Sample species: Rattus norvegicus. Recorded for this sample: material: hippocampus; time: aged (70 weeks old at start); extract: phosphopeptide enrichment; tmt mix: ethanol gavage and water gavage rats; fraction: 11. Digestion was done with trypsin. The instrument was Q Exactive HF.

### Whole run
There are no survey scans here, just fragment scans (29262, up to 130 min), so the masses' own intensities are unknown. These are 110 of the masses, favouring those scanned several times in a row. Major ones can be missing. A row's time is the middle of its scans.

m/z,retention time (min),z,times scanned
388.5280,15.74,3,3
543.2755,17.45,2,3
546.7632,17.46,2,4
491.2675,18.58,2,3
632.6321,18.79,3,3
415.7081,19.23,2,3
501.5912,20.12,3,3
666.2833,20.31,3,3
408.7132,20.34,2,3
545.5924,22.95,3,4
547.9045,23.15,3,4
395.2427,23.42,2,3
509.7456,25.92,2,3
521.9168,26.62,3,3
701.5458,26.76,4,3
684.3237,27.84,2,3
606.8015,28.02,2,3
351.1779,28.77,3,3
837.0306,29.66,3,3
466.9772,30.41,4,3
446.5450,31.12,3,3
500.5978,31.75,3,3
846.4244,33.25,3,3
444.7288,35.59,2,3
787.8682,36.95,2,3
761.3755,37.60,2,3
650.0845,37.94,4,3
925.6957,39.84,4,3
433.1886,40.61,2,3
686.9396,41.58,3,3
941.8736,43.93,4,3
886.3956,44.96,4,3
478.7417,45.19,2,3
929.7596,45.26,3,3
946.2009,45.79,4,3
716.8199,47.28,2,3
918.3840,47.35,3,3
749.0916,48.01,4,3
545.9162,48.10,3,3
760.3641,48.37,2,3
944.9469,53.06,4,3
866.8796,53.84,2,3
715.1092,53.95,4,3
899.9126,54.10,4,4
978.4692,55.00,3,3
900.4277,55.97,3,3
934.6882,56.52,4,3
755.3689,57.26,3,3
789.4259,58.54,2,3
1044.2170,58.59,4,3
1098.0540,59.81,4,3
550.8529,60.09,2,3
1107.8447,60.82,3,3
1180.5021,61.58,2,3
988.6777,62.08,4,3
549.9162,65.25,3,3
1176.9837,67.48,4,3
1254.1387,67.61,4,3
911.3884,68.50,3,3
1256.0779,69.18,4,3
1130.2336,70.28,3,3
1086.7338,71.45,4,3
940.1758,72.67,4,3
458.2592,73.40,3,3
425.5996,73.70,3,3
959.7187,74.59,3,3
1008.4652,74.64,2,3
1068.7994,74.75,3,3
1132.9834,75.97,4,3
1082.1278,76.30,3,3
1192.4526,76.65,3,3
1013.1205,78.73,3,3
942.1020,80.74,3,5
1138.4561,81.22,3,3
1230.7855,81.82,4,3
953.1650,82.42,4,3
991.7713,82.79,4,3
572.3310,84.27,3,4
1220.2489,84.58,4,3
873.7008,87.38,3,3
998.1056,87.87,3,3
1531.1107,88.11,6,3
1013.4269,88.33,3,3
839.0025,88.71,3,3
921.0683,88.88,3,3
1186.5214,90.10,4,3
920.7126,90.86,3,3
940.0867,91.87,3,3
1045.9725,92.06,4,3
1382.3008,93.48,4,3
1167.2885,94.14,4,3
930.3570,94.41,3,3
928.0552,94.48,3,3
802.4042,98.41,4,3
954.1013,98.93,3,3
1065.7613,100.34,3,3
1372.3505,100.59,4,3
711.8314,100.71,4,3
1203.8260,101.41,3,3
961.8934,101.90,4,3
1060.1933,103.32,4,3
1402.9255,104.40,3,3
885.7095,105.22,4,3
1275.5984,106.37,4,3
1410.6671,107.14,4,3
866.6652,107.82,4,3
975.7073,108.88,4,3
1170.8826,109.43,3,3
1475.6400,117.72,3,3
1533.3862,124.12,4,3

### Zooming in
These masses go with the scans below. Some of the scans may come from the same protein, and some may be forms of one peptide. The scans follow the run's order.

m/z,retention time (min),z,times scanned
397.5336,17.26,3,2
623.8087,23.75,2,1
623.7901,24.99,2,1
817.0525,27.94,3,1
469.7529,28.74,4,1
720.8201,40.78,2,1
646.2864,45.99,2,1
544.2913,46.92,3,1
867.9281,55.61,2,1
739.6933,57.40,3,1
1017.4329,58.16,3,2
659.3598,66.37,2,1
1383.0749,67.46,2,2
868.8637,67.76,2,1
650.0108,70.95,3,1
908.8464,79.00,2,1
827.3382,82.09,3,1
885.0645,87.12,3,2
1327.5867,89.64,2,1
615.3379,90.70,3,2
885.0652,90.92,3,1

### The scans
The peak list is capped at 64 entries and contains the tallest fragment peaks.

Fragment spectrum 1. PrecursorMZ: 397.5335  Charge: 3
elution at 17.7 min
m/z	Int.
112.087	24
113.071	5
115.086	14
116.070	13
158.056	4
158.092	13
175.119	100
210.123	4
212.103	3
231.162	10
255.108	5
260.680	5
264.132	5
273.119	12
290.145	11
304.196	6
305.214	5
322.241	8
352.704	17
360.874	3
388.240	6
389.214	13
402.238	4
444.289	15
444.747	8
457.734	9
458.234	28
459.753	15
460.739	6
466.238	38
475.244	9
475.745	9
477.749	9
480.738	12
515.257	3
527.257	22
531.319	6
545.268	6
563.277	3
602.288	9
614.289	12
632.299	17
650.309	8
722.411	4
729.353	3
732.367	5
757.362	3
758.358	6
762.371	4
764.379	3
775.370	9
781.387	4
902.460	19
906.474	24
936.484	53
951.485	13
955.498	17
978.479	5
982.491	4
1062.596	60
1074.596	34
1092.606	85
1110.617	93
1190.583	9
Best hit: [TMTpro]-RSSS[Phospho]VDR (confidence 0.85); else anything else (confidence 0.15)
Source protein: KIAA1671 homolog (Kiaa1671, A0A0G2JZ88)
Matched peaks: 112.09 -> R-17 immonium, 158.09 -> y1-17, 175.12 -> y1, 231.16 -> b1^2, 273.12 -> y2-17, 290.15 -> y2, 305.21 -> cleaved tag, 352.70 -> b4-98^2, 389.21 -> y3, 402.24 -> b5-98^2, 458.23 -> y4-98, 459.75 -> b6-98^2, 531.32 -> b2-17, 545.27 -> y5-98, 632.30 -> y6-98, 1190.58 -> parent

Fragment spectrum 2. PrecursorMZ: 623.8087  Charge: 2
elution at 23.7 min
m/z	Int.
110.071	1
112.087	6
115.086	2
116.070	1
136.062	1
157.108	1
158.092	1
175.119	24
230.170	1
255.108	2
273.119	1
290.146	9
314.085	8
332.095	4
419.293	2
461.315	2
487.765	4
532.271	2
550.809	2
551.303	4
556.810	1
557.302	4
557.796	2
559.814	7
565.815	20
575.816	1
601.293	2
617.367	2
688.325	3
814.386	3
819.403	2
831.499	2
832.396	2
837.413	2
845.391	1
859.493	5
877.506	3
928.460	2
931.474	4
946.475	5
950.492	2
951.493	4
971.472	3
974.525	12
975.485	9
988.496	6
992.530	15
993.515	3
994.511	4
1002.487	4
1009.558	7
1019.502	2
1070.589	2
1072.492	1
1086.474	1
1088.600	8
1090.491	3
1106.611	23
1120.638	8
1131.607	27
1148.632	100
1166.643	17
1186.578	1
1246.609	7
Best hit: [TMTpro]-RSS[Phospho]LEDR (confidence 0.80); else [TMTpro]-RS[Phospho]SLEDR (confidence 0.20)
The fragments leave the site open.
Source protein: Peroxisome biogenesis factor 10 (Pex10, D3ZC81)
Matched peaks (top candidate): 112.09 -> R-17 immonium, 157.11 -> y1-18, 158.09 -> y1-17, 175.12 -> y1, 273.12 -> y2-17, 290.15 -> y2, 461.32 -> b1, 487.77 -> b6-98^2, 532.27 -> y4, 601.29 -> y5-98, 617.37 -> b3-98, 688.33 -> y6-98, 859.49 -> b5-98, 974.53 -> b6-98, 1072.49 -> b6, 1246.61 -> parent

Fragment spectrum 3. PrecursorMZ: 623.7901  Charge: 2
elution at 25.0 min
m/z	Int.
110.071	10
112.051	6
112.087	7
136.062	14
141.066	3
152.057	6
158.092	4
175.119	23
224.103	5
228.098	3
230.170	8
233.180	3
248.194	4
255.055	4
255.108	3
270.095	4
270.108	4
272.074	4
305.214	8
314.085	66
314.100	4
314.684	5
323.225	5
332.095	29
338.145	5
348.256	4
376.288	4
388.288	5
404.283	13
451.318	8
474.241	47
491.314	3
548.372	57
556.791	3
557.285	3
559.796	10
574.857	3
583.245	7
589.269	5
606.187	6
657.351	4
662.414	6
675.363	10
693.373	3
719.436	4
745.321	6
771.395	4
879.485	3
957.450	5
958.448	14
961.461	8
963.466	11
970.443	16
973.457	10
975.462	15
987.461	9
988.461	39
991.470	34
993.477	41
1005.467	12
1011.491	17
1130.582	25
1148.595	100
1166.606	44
Best hit: [TMTpro]-VSS[Phospho]DNGQR (confidence 0.90)
Source protein: Phosphatidylcholine:ceramide cholinephosphotransferase 1 (Sgms1, Q7TSX5)
Matched peaks: 112.09 -> R-17 immonium, 158.09 -> y1-17, 175.12 -> y1, 305.21 -> cleaved tag, 376.29 -> a1, 404.28 -> b1, 474.24 -> y4, 491.31 -> b2, 589.27 -> y5, 675.36 -> b4-98, 745.32 -> y7-98

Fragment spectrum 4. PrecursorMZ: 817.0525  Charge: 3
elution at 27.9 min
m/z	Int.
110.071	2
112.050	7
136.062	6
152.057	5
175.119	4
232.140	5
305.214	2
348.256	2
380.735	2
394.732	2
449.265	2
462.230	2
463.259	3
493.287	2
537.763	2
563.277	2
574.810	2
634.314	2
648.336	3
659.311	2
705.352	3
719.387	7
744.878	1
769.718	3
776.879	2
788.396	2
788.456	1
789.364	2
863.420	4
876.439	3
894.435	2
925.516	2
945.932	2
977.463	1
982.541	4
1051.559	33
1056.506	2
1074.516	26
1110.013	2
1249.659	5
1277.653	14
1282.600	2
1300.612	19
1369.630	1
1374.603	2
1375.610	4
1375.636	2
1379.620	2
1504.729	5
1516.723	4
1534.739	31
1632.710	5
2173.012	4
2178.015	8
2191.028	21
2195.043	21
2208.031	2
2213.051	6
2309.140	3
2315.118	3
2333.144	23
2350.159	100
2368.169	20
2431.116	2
Best hit: [TMTpro]-RTPEHGS[Phospho]PEPNSAAATTEGR (confidence 0.99)
Source protein: Hyccin PI4KA lipid kinase complex subunit 2 (Hycc2, A0ABK0LQQ4)
Matched peaks: 110.07 -> H immonium, 175.12 -> y1, 232.14 -> y2, 305.21 -> cleaved tag, 394.73 -> b4^2, 462.23 -> y4, 463.26 -> b5^2, 537.76 -> y11^2, 563.28 -> y5, 574.81 -> b8-98^2, 634.31 -> y6, 705.35 -> y7, 744.88 -> b11-98^2, 788.40 -> b12-98^2, 788.46 -> b4, 863.42 -> y9, 925.52 -> b5, 945.93 -> y19-98^2, 977.46 -> y10, 982.54 -> b6, 1051.56 -> b7-98, 1056.51 -> y11-18, 1074.52 -> y11, 1277.65 -> b9-98, 1282.60 -> y13-18, 1300.61 -> y13, 1369.63 -> y14-98, 1375.64 -> b9

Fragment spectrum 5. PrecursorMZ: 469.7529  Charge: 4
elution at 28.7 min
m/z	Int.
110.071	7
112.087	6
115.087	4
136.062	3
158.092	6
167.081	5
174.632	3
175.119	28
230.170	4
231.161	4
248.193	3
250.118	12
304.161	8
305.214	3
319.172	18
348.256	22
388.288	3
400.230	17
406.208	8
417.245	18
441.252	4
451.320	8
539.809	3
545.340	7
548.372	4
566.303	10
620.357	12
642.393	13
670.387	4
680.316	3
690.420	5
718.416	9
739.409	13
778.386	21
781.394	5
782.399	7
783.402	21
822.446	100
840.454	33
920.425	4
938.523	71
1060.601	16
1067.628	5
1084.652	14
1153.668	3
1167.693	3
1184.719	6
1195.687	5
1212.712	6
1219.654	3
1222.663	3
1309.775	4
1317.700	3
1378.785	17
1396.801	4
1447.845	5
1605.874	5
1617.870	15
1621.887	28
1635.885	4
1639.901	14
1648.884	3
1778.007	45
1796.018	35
Best hit: [TMTpro]-RQEPLRQPS[Phospho]PQR (confidence 0.99)
Source protein: Neuroligin-3 (Nlgn3, Q62889)
Matched peaks: 112.09 -> R-17 immonium, 158.09 -> y1-17, 175.12 -> y1, 231.16 -> b1^2, 305.21 -> cleaved tag, 400.23 -> y3, 566.30 -> y5-98, 690.42 -> a3, 718.42 -> b3, 1060.60 -> y9-98, 1067.63 -> b6-17, 1084.65 -> b6, 1184.72 -> a7, 1195.69 -> b7-17, 1212.71 -> b7, 1309.78 -> b8, 1317.70 -> y11-98, 1378.79 -> b9-98

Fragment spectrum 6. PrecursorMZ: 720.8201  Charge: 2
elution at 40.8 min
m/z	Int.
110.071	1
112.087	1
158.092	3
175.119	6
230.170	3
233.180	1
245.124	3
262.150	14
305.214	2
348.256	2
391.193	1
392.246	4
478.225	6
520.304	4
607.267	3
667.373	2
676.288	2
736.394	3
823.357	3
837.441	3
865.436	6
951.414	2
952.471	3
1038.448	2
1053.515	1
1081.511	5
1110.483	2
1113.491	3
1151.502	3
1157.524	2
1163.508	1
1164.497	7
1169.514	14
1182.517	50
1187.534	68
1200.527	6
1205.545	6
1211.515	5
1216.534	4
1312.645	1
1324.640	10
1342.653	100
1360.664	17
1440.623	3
Best hit: [TMTpro]-SQFS[Phospho]ESESR (confidence 0.99)
Source protein: KIAA1671 homolog (Kiaa1671, A0A0G2JZ88)
Matched peaks: 112.09 -> R-17 immonium, 158.09 -> y1-17, 175.12 -> y1, 245.12 -> y2-17, 262.15 -> y2, 305.21 -> cleaved tag, 391.19 -> y3, 392.25 -> b1, 478.23 -> y4, 520.30 -> b2, 607.27 -> y5, 667.37 -> b3, 676.29 -> y6-98, 736.39 -> b4-98, 823.36 -> y7-98, 865.44 -> b5-98, 951.41 -> y8-98, 952.47 -> b6-98, 1081.51 -> b7-98, 1440.62 -> parent

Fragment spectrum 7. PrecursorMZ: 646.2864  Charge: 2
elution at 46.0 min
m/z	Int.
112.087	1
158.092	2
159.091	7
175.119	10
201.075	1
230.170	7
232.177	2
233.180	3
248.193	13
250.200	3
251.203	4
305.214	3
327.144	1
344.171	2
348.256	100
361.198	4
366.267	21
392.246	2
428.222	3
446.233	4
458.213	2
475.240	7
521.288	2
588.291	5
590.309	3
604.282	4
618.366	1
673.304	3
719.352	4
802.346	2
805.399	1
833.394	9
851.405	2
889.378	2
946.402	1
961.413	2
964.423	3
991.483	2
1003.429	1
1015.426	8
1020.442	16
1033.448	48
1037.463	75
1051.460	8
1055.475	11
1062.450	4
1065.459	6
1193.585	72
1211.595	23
Best hit: [TMTpro]-SES[Phospho]ENWR (confidence 0.90)
Source protein: GRB10 interacting GYF protein 2 (Gigyf2, A0A096MKC0)
Matched peaks: 112.09 -> R-17 immonium, 158.09 -> y1-17, 159.09 -> W immonium, 175.12 -> y1, 305.21 -> cleaved tag, 344.17 -> y2-17, 361.20 -> y2, 392.25 -> b1, 458.21 -> y3-17, 475.24 -> y3, 521.29 -> b2, 590.31 -> b3-98, 604.28 -> y4, 673.30 -> y5-98, 719.35 -> b4-98, 802.35 -> y6-98, 833.39 -> b5-98

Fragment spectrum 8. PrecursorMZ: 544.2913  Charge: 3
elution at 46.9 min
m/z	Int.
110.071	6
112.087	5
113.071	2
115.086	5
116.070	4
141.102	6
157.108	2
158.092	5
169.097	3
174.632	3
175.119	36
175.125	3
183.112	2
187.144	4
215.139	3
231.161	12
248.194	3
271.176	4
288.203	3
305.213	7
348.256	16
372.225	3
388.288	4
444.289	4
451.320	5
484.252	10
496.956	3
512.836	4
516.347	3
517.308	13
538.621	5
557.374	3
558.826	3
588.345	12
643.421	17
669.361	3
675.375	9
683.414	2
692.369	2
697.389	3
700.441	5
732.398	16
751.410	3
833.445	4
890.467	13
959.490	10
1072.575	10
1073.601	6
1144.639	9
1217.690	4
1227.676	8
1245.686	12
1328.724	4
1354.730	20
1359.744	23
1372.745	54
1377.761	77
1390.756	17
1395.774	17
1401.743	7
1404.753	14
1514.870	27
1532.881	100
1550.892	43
Best hit: [TMTpro]-RLS[Phospho]GTGSAGATIR (confidence 0.99)
Source protein: Phosphoglucomutase-1 (Pgm1, P38652)
Matched peaks: 112.09 -> R-17 immonium, 157.11 -> y1-18, 158.09 -> y1-17, 175.12 -> y1, 231.16 -> b1^2, 271.18 -> y2-17, 288.20 -> y2, 305.21 -> cleaved tag, 372.23 -> y3-17, 517.31 -> y5, 557.37 -> b2-17, 588.35 -> y6, 643.42 -> b3-98, 675.38 -> y7, 700.44 -> b4-98, 732.40 -> y8, 833.45 -> y9, 890.47 -> y10, 959.49 -> y11-98, 1072.58 -> y12-98, 1073.60 -> b9-98, 1144.64 -> b10-98, 1245.69 -> b11-98

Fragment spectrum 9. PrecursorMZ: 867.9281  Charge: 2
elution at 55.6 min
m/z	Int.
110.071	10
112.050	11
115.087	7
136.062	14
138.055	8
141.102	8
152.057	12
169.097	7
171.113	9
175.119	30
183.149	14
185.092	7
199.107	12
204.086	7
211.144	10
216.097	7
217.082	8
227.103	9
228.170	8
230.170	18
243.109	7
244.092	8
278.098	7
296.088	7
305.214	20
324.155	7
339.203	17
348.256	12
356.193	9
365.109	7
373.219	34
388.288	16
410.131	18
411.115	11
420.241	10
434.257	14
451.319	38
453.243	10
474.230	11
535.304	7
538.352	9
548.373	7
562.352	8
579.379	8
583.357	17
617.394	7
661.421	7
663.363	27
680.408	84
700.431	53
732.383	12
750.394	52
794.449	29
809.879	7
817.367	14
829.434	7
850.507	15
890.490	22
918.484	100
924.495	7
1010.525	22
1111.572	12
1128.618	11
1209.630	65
Best hit: [TMTpro]-ETQSPAPLQNSSGD (confidence 0.99)
Source protein: Monocarboxylate transporter 1 (Slc16a1, P53987)
Matched peaks: 278.10 -> y3, 305.21 -> cleaved tag, 339.20 -> int. PLQ, 356.19 -> int. LQN, 434.26 -> b1, 453.24 -> int. PLQN, 535.30 -> b2, 663.36 -> b3, 732.38 -> b4-18, 750.39 -> b4, 817.37 -> y8, 829.43 -> b5-18, 890.49 -> a6, 918.48 -> b6, 1128.62 -> b8

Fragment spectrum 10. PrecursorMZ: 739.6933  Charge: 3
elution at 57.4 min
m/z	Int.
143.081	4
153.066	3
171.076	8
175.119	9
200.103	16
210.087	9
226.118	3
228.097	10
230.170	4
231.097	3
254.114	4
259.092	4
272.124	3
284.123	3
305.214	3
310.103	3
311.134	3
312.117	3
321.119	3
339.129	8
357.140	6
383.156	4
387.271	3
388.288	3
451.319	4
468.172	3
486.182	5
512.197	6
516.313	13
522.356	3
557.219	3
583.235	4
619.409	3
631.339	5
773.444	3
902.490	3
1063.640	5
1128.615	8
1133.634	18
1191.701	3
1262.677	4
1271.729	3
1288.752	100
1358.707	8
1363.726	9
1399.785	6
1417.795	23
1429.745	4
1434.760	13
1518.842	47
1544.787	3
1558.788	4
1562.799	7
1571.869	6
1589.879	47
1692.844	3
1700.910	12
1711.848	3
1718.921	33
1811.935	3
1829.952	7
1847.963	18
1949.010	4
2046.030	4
Best hit: unidentified

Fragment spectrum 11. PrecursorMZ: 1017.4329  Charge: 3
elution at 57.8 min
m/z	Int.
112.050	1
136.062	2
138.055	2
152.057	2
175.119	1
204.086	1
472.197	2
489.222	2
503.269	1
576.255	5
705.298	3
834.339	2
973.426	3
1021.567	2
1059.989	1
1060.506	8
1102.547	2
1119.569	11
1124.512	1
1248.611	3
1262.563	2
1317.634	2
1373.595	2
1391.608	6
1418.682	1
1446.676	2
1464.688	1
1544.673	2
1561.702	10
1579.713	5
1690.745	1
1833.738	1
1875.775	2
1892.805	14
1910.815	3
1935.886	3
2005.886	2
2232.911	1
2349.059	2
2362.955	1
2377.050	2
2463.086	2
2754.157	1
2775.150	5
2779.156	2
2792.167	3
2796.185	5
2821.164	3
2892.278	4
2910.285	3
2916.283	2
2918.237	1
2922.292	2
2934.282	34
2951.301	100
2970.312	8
Best hit: [TMTpro]-EREREDES[Phospho]EDESDILEESPC[Carbamidomethyl]GR (confidence 0.98)
Source protein: Nuclear receptor binding protein 2 (Nrbp2, D3ZA69)
Matched peaks: 175.12 -> y1, 472.20 -> y4-17, 489.22 -> y4, 576.26 -> y5, 705.30 -> y6, 834.34 -> y7, 1059.99 -> b15-98^2, 1060.51 -> y9, 1102.55 -> b6-17, 1119.57 -> b6, 1124.51 -> b16-98^2, 1248.61 -> b7, 1262.56 -> y11, 1317.63 -> b8-98, 1373.60 -> y12-18, 1391.61 -> y12, 1446.68 -> b9-98, 1561.70 -> b10-98, 1690.75 -> b11-98, 1833.74 -> y16-98, 1892.81 -> b13-98, 2005.89 -> b14-98, 2362.96 -> y20-98, 2377.05 -> b17-98

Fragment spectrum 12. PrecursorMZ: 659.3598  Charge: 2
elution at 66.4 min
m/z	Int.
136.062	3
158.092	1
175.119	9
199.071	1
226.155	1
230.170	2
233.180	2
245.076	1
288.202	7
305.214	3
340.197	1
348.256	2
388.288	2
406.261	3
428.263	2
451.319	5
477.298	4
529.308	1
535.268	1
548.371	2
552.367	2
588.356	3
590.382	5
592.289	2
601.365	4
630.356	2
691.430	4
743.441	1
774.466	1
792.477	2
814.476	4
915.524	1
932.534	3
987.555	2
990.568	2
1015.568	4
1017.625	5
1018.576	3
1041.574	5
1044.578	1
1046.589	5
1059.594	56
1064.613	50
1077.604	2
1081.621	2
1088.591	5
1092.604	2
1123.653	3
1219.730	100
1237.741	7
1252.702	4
Best hit: [TMTpro]-TAITTAS[Phospho]IR (confidence 0.90)
Source protein: Hyccin PI4KA lipid kinase complex subunit 2 (Hycc2, A0ABK0LQQ4)
Matched peaks: 158.09 -> y1-17, 175.12 -> y1, 288.20 -> y2, 305.21 -> cleaved tag, 406.26 -> b1, 428.26 -> y4-98, 477.30 -> b2, 529.31 -> y5-98, 590.38 -> b3, 630.36 -> y6-98, 691.43 -> b4, 743.44 -> y7-98, 774.47 -> b5-18, 792.48 -> b5, 814.48 -> y8-98, 932.53 -> b7-98

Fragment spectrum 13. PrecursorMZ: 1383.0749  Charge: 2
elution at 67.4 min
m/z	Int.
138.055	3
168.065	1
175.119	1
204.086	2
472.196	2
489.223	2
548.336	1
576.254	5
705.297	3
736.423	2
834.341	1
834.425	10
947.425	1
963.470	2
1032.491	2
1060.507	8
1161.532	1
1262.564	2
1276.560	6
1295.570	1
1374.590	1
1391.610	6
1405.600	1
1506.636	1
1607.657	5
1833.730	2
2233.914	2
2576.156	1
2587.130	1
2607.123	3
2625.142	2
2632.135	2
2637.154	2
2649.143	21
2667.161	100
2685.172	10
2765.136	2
Against scan 11, this peptide measures about 285.14 Da lighter. The peaks in common include scan 11's y1, y4, y5, y6, y7, y9, y11 and y12. Shifted by that mass: that scan's b6 to 834.43 (b4 here), b7 to 963.47 (b5 here).
Best hit: [TMTpro]-EREDES[Phospho]EDESDILEESPC[Carbamidomethyl]GR (confidence 0.99)
Source protein: Nuclear receptor binding protein 2 (Nrbp2, D3ZA69)
Matched peaks: 175.12 -> y1, 472.20 -> y4-17, 489.22 -> y4, 576.25 -> y5, 705.30 -> y6, 834.34 -> y7, 834.43 -> b4, 947.43 -> y8, 963.47 -> b5, 1032.49 -> b6-98, 1060.51 -> y9, 1161.53 -> b7-98, 1262.56 -> y11, 1276.56 -> b8-98, 1374.59 -> y12-17, 1391.61 -> y12, 1405.60 -> b9-98, 1506.64 -> y13, 1607.66 -> b11-98, 1833.73 -> y16-98, 2233.91 -> y19-98, 2765.14 -> parent

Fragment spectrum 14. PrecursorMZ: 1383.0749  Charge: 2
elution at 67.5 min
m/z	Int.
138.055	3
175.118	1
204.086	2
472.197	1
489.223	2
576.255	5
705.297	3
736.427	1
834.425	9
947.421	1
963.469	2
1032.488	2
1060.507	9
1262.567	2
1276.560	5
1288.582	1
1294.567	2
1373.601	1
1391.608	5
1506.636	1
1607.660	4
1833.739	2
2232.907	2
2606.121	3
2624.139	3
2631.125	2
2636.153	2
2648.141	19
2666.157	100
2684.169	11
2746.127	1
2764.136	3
Same precursor as scan 13 and at about the same time. Recurring here: that scan's y4, y5, y6, y8, y9, y11, y12 and y13.
Best hit: [TMTpro]-EREDES[Phospho]EDESDILEESPC[Carbamidomethyl]GR (confidence 0.99)
Source protein: Nuclear receptor binding protein 2 (Nrbp2, D3ZA69)
Matched peaks: 175.12 -> y1, 472.20 -> y4-17, 489.22 -> y4, 576.26 -> y5, 705.30 -> y6, 834.43 -> b4, 947.42 -> y8, 963.47 -> b5, 1032.49 -> b6-98, 1060.51 -> y9, 1262.57 -> y11, 1276.56 -> b8-98, 1373.60 -> y12-18, 1391.61 -> y12, 1506.64 -> y13, 1607.66 -> b11-98, 1833.74 -> y16-98

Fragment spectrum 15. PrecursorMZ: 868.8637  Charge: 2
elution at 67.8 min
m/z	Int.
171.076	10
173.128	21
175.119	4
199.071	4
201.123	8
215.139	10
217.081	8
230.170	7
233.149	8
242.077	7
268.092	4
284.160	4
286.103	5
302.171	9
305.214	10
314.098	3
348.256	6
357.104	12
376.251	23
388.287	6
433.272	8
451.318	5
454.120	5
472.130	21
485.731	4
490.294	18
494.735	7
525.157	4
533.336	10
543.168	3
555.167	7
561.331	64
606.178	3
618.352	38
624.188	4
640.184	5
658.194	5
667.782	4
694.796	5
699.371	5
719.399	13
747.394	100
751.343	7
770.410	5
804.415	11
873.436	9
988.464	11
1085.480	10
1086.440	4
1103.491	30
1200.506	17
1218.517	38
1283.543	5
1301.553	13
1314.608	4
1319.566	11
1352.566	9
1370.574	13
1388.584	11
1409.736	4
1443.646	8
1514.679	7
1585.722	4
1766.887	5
Best hit: [TMTpro]-AGGAGEGS[Phospho]DDDTSLT (confidence 0.99)
Source protein: StAR-related lipid transfer domain containing 10 (Stard10, Q5BJN1)
Matched peaks: 173.13 -> int. SL-28, 199.07 -> int. DT-18, 201.12 -> int. SL, 215.14 -> y2-18, 217.08 -> int. DT, 233.15 -> y2, 302.17 -> y3-18, 305.21 -> cleaved tag, 348.26 -> a1, 376.25 -> b1, 433.27 -> b2, 490.29 -> b3, 533.34 -> a4, 561.33 -> b4, 618.35 -> b5, 719.40 -> a6, 747.39 -> b6, 804.42 -> b7, 873.44 -> b8-98, 988.46 -> b9-98, 1086.44 -> b9, 1103.49 -> b10-98, 1218.52 -> b11-98, 1319.57 -> b12-98

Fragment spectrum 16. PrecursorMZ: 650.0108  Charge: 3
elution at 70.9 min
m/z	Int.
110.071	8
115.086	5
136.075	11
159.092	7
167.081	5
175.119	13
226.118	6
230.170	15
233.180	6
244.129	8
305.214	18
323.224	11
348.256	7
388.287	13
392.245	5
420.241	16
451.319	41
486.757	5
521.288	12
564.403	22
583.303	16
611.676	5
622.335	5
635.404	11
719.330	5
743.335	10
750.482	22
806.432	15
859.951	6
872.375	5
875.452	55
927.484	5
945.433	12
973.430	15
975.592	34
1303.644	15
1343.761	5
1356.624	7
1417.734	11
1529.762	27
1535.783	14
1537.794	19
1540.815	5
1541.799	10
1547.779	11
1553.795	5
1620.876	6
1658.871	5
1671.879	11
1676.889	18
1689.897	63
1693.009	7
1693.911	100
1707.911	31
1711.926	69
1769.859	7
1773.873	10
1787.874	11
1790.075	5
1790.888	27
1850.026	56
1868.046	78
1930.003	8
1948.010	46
Best hit: [TMTpro]-SEERS[Phospho]PQWLK[TMTpro] (confidence 0.99)
Source protein: KIAA1671 homolog (Kiaa1671, A0A0G2JZ88)
Matched peaks: 159.09 -> W immonium, 305.21 -> cleaved tag, 392.25 -> b1, 451.32 -> y1, 486.76 -> b6-98^2, 521.29 -> b2, 564.40 -> y2, 622.34 -> a3, 750.48 -> y3, 806.43 -> b4, 875.45 -> b5-98, 945.43 -> a5, 973.43 -> b5, 975.59 -> y5, 1948.01 -> parent

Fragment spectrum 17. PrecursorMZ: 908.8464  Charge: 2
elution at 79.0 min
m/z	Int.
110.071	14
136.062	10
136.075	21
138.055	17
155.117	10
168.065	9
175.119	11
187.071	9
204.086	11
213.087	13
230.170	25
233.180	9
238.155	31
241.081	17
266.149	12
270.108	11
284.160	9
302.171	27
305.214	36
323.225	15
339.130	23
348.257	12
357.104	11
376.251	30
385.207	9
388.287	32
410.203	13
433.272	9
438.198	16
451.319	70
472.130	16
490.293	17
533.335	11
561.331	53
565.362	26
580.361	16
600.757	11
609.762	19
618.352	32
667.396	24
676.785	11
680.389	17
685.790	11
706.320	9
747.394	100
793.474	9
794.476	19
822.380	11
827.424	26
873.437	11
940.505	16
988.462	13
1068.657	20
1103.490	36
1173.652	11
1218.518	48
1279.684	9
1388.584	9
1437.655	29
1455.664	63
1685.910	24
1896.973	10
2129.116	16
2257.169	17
Compared with scan 15, this peptide measures about 79.97 Da heavier. The peaks in common include that scan's b1, b2, b3, b4, b5 and b6.
Best hit: [TMTpro]-AGGAGEGS[Phospho]DDDTS[Phospho]LT (confidence 0.80); else [TMTpro]-AGGAGEGS[Phospho]DDDTSLT[Phospho] (confidence 0.10); else [TMTpro]-AGGAGEGS[Phospho]DDDT[Phospho]SLT (confidence 0.10)
The fragments leave the site open.
Source protein: StAR-related lipid transfer domain containing 10 (Stard10, Q5BJN1)
Matched peaks (top candidate): 302.17 -> y3-98, 305.21 -> cleaved tag, 348.26 -> a1, 376.25 -> b1, 433.27 -> b2, 490.29 -> b3, 533.34 -> a4, 561.33 -> b4, 618.35 -> b5, 747.39 -> b6, 873.44 -> b8-98, 988.46 -> b9-98, 1103.49 -> b10-98, 1218.52 -> b11-98

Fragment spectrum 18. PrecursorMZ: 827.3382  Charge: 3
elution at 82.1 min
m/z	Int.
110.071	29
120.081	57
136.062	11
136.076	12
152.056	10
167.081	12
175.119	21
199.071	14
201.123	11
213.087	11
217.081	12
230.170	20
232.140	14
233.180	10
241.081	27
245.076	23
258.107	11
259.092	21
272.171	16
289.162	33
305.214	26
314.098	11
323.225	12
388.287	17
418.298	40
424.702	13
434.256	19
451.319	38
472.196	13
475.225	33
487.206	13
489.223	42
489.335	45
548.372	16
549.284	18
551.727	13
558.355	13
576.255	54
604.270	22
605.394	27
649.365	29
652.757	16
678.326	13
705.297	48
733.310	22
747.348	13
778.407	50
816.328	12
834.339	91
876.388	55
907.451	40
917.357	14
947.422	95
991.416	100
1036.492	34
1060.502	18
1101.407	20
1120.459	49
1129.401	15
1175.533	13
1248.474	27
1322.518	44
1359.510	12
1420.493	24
Compared with scan 13, this peptide measures about 285.14 Da lighter. Shared peaks include scan 13's y1, y4, y5, y6, y7, y8 and y9. Moved by the same mass: that scan's b4 to 549.28 (b2 here), b5 to 678.33 (b3 here).
Best hit: [TMTpro]-EDES[Phospho]EDESDILEESPC[Carbamidomethyl]GR (confidence 0.98)
Source protein: Nuclear receptor binding protein 2 (Nrbp2, D3ZA69)
Matched peaks: 175.12 -> y1, 199.07 -> int. ES-18, 217.08 -> int. ES, 232.14 -> y2, 241.08 -> int. EE-18, 245.08 -> int. DE, 259.09 -> int. EE, 305.21 -> cleaved tag, 434.26 -> b1, 472.20 -> y4-17, 489.22 -> y4, 549.28 -> b2, 576.26 -> y5, 678.33 -> b3, 705.30 -> y6, 747.35 -> b4-98, 816.33 -> y7-18, 834.34 -> y7, 876.39 -> b5-98, 947.42 -> y8, 991.42 -> b6-98, 1060.50 -> y9, 1120.46 -> b7-98, 1175.53 -> y10, 1322.52 -> b9-98, 1420.49 -> b9

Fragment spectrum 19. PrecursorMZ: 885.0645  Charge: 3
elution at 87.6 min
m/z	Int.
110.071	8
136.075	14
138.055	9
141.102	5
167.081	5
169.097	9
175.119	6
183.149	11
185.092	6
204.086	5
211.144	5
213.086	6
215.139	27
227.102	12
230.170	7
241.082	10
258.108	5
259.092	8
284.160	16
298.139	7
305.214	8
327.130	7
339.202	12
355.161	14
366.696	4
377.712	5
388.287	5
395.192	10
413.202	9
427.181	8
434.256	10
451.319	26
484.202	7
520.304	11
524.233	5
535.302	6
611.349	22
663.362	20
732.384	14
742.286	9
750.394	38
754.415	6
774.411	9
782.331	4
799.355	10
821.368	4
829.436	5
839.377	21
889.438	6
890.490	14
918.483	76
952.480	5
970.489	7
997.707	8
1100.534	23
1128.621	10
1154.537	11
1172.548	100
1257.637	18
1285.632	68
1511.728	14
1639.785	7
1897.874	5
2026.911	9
Relative to scan 9, the neutral mass is about 918.33 Da heavier. Shared peaks include that scan's b1, b2, b3, b4, b6 and b8.
Best hit: [TMTpro]-ETQSPAPLQNSSGDPAEEES[Phospho]PV (confidence 0.85); else anything else (confidence 0.15)
Source protein: Monocarboxylate transporter 1 (Slc16a1, P53987)
Matched peaks: 215.14 -> y2, 284.16 -> y3-98, 298.14 -> int. PAE, 305.21 -> cleaved tag, 339.20 -> int. PLQ, 413.20 -> y4-98, 427.18 -> int. PAEE, 434.26 -> b1, 535.30 -> b2, 663.36 -> b3, 732.38 -> b4-18, 750.39 -> b4, 829.44 -> b5-18, 839.38 -> y8-98, 890.49 -> a6, 918.48 -> b6, 1128.62 -> b8

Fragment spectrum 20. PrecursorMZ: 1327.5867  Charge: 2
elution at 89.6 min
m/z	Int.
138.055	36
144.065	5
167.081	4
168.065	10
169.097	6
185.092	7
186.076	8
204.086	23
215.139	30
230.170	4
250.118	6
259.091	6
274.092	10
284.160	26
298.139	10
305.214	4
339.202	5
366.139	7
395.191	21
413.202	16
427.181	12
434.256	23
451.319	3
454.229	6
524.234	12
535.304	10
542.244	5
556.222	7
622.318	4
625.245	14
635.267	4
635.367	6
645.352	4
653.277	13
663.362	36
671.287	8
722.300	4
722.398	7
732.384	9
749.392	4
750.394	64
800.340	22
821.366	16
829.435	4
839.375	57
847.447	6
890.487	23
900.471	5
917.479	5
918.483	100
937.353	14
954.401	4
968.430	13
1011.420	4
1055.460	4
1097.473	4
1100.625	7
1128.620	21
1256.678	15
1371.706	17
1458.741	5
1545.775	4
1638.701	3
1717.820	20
Against scan 19, the neutral mass is about 0.99 Da heavier. Shared peaks include that scan's b1, b2, b3, b4, b6, b8 and y2.
Best hit: [TMTpro]-ETQSPAPLQN[Deamidated]SSGDPAEEES[Phospho]PV (confidence 0.90)
Source protein: Monocarboxylate transporter 1 (Slc16a1, P53987)
Matched peaks: 167.08 -> int. SP-18, 169.10 -> int. PA, 185.09 -> int. SP, 215.14 -> y2, 259.09 -> int. EE, 284.16 -> y3-98, 298.14 -> int. PAE, 305.21 -> cleaved tag, 339.20 -> int. PLQ, 413.20 -> y4-98, 427.18 -> int. PAEE, 434.26 -> b1, 454.23 -> int. PLQN[Deamidated], 535.30 -> b2, 542.24 -> y5-98, 556.22 -> int. PAEEE, 622.32 -> int. PAPLQN[Deamidated], 635.37 -> a3, 645.35 -> b3-18, 663.36 -> b3, 671.29 -> y6-98, 722.40 -> a4, 732.38 -> b4-18, 750.39 -> b4, 829.44 -> b5-18, 839.38 -> y8-98, 847.45 -> b5, 890.49 -> a6, 900.47 -> b6-18, 918.48 -> b6, 937.35 -> y8, 954.40 -> y9-98, 1011.42 -> y10-98, 1100.63 -> a8, 1128.62 -> b8, 1256.68 -> b9, 1371.71 -> b10, 1458.74 -> b11, 1545.78 -> b12, 1638.70 -> y16-98, 1717.82 -> b14

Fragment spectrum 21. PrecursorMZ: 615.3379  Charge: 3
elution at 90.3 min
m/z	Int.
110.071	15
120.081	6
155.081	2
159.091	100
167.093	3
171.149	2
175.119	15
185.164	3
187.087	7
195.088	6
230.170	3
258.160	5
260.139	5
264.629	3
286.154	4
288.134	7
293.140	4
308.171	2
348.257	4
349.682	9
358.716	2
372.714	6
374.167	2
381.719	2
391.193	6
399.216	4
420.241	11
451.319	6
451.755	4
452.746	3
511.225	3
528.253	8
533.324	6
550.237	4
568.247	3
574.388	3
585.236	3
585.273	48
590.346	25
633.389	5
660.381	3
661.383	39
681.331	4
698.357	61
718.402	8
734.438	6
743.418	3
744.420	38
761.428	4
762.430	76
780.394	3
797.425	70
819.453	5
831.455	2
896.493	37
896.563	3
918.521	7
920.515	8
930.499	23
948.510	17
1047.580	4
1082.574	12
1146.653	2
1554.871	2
Best hit: [TMTpro]-DLGATWVVLGHSER (confidence 0.99)
Source protein: Triosephosphate isomerase (Tpi1, P48500)
Matched peaks: 110.07 -> H immonium, 159.09 -> W immonium, 167.09 -> int. GH-28, 175.12 -> y1, 195.09 -> int. GH, 260.14 -> int. TW-28, 264.63 -> y4^2, 286.15 -> y2-18, 288.13 -> int. TW, 293.14 -> y5^2, 308.17 -> int. LGH, 349.68 -> y6^2, 374.17 -> y3-17, 391.19 -> y3, 399.22 -> y7^2, 420.24 -> b1, 511.23 -> y4-17, 528.25 -> y4, 533.32 -> b2, 568.25 -> y5-17, 585.27 -> y5, 590.35 -> b3, 633.39 -> a4, 661.38 -> b4, 681.33 -> y6-17, 698.36 -> y6, 718.40 -> b11-18^2, 734.44 -> a5, 744.42 -> b5-18, 762.43 -> b5, 780.39 -> y7-17, 797.43 -> y7, 896.49 -> y8, 920.52 -> a6, 930.50 -> b6-18, 948.51 -> b6, 1047.58 -> b7, 1082.57 -> y9, 1146.65 -> b8

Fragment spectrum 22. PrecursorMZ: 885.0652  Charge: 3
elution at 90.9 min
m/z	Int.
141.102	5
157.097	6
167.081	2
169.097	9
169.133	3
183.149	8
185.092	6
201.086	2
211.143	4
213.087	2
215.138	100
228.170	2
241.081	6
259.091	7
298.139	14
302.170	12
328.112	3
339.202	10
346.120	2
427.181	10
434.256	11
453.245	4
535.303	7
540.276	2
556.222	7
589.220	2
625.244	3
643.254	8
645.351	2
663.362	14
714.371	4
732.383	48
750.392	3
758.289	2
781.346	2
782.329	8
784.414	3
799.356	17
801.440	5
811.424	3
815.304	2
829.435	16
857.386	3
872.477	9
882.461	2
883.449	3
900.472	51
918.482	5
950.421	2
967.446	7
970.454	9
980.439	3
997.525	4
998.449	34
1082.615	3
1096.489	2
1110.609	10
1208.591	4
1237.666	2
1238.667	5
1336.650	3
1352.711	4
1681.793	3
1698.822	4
Same precursor as scan 19, but 3 min later. A modification may sit on another residue here, which would move the fragments between the two sites. The peaks in common include scan 19's b1, b2, b3 and y2.
Best hit: [TMTpro]-ETQS[Phospho]PAPLQNSSGDPAEEESPV (confidence 0.99)
Source protein: Monocarboxylate transporter 1 (Slc16a1, P53987)
Matched peaks: 141.10 -> int. PA-28, 157.10 -> int. SP-28, 167.08 -> int. SP-18, 169.10 -> int. PA, 183.15 -> int. PL-28, 185.09 -> int. SP, 201.09 -> int. AE, 211.14 -> int. PL, 213.09 -> int. DP, 215.14 -> y2, 241.08 -> int. EE-18, 259.09 -> int. EE, 298.14 -> int. PAE, 302.17 -> y3, 339.20 -> int. PLQ, 427.18 -> int. PAEE, 434.26 -> b1, 453.25 -> int. PLQN, 535.30 -> b2, 540.28 -> int. PLQNS, 556.22 -> int. PAEEE, 643.25 -> int. PAEEES, 645.35 -> b3-18, 663.36 -> b3, 732.38 -> b4-98, 829.44 -> b5-98, 857.39 -> y8, 900.47 -> b6-98, 970.45 -> a6, 980.44 -> b6-18, 997.53 -> b7-98, 998.45 -> b6, 1110.61 -> b8-98, 1208.59 -> b8, 1238.67 -> b9-98, 1336.65 -> b9, 1352.71 -> b10-98, 1698.82 -> b14-98

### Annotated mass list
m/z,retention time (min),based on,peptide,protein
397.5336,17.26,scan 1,[TMTpro]-RSSS[Phospho]VDR,KIAA1671 homolog (A0A0G2JZ88)
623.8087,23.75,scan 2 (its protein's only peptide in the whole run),[TMTpro]-RSS[Phospho]LEDR (site uncertain),Pex10 (rests on one peptide)
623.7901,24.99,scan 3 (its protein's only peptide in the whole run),[TMTpro]-VSS[Phospho]DNGQR,Sgms1 (rests on one peptide)
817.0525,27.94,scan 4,[TMTpro]-RTPEHGS[Phospho]PEPNSAAATTEGR,Hycc2
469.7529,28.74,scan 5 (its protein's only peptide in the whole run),[TMTpro]-RQEPLRQPS[Phospho]PQR,Nlgn3 (rests on one peptide)
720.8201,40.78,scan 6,[TMTpro]-SQFS[Phospho]ESESR,KIAA1671 homolog (A0A0G2JZ88)
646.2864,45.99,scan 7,[TMTpro]-SES[Phospho]ENWR,Gigyf2
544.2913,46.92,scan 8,[TMTpro]-RLS[Phospho]GTGSAGATIR,Pgm1
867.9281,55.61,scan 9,[TMTpro]-ETQSPAPLQNSSGD,Slc16a1
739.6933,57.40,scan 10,not assigned,-
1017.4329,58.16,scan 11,[TMTpro]-EREREDES[Phospho]EDESDILEESPC[Carbamidomethyl]GR,Nrbp2
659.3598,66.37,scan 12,[TMTpro]-TAITTAS[Phospho]IR,Hycc2
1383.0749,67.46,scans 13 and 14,[TMTpro]-EREDES[Phospho]EDESDILEESPC[Carbamidomethyl]GR,Nrbp2
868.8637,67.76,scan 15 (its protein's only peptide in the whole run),[TMTpro]-AGGAGEGS[Phospho]DDDTSLT,Stard10 (rests on one peptide)
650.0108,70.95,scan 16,[TMTpro]-SEERS[Phospho]PQWLK[TMTpro],KIAA1671 homolog (A0A0G2JZ88)
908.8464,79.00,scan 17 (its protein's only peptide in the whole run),[TMTpro]-AGGAGEGS[Phospho]DDDTS[Phospho]LT (site uncertain),Stard10 (rests on one peptide)
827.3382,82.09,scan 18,[TMTpro]-EDES[Phospho]EDESDILEESPC[Carbamidomethyl]GR,Nrbp2
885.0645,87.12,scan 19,[TMTpro]-ETQSPAPLQNSSGDPAEEES[Phospho]PV,Slc16a1
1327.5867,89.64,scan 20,[TMTpro]-ETQSPAPLQN[Deamidated]SSGDPAEEES[Phospho]PV,Slc16a1
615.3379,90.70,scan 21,[TMTpro]-DLGATWVVLGHSER,Tpi1
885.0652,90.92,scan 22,[TMTpro]-ETQS[Phospho]PAPLQNSSGDPAEEESPV,Slc16a1

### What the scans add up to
- Scans 1, 6 and 16: 3 peptides of KIAA1671 homolog (Kiaa1671, A0A0G2JZ88). These scans cover residues 1561-1567, 1632-1640 and 1746-1755 of its 1770 residues.
- Scans 4 and 12: 2 peptides of Hyccin PI4KA lipid kinase complex subunit 2 (Hycc2, A0ABK0LQQ4). These scans cover residues 315-323 and 369-388 of its 616 residues.
- Scans 9, 19, 20 and 22: 2 peptides of Monocarboxylate transporter 1 (Slc16a1, P53987). These scans cover residues 473-494 of its 494 residues.
- Scans 11, 13, 14 and 18: 3 peptides of Nuclear receptor binding protein 2 (Nrbp2, D3ZA69). These scans cover residues 13-34 of its 499 residues.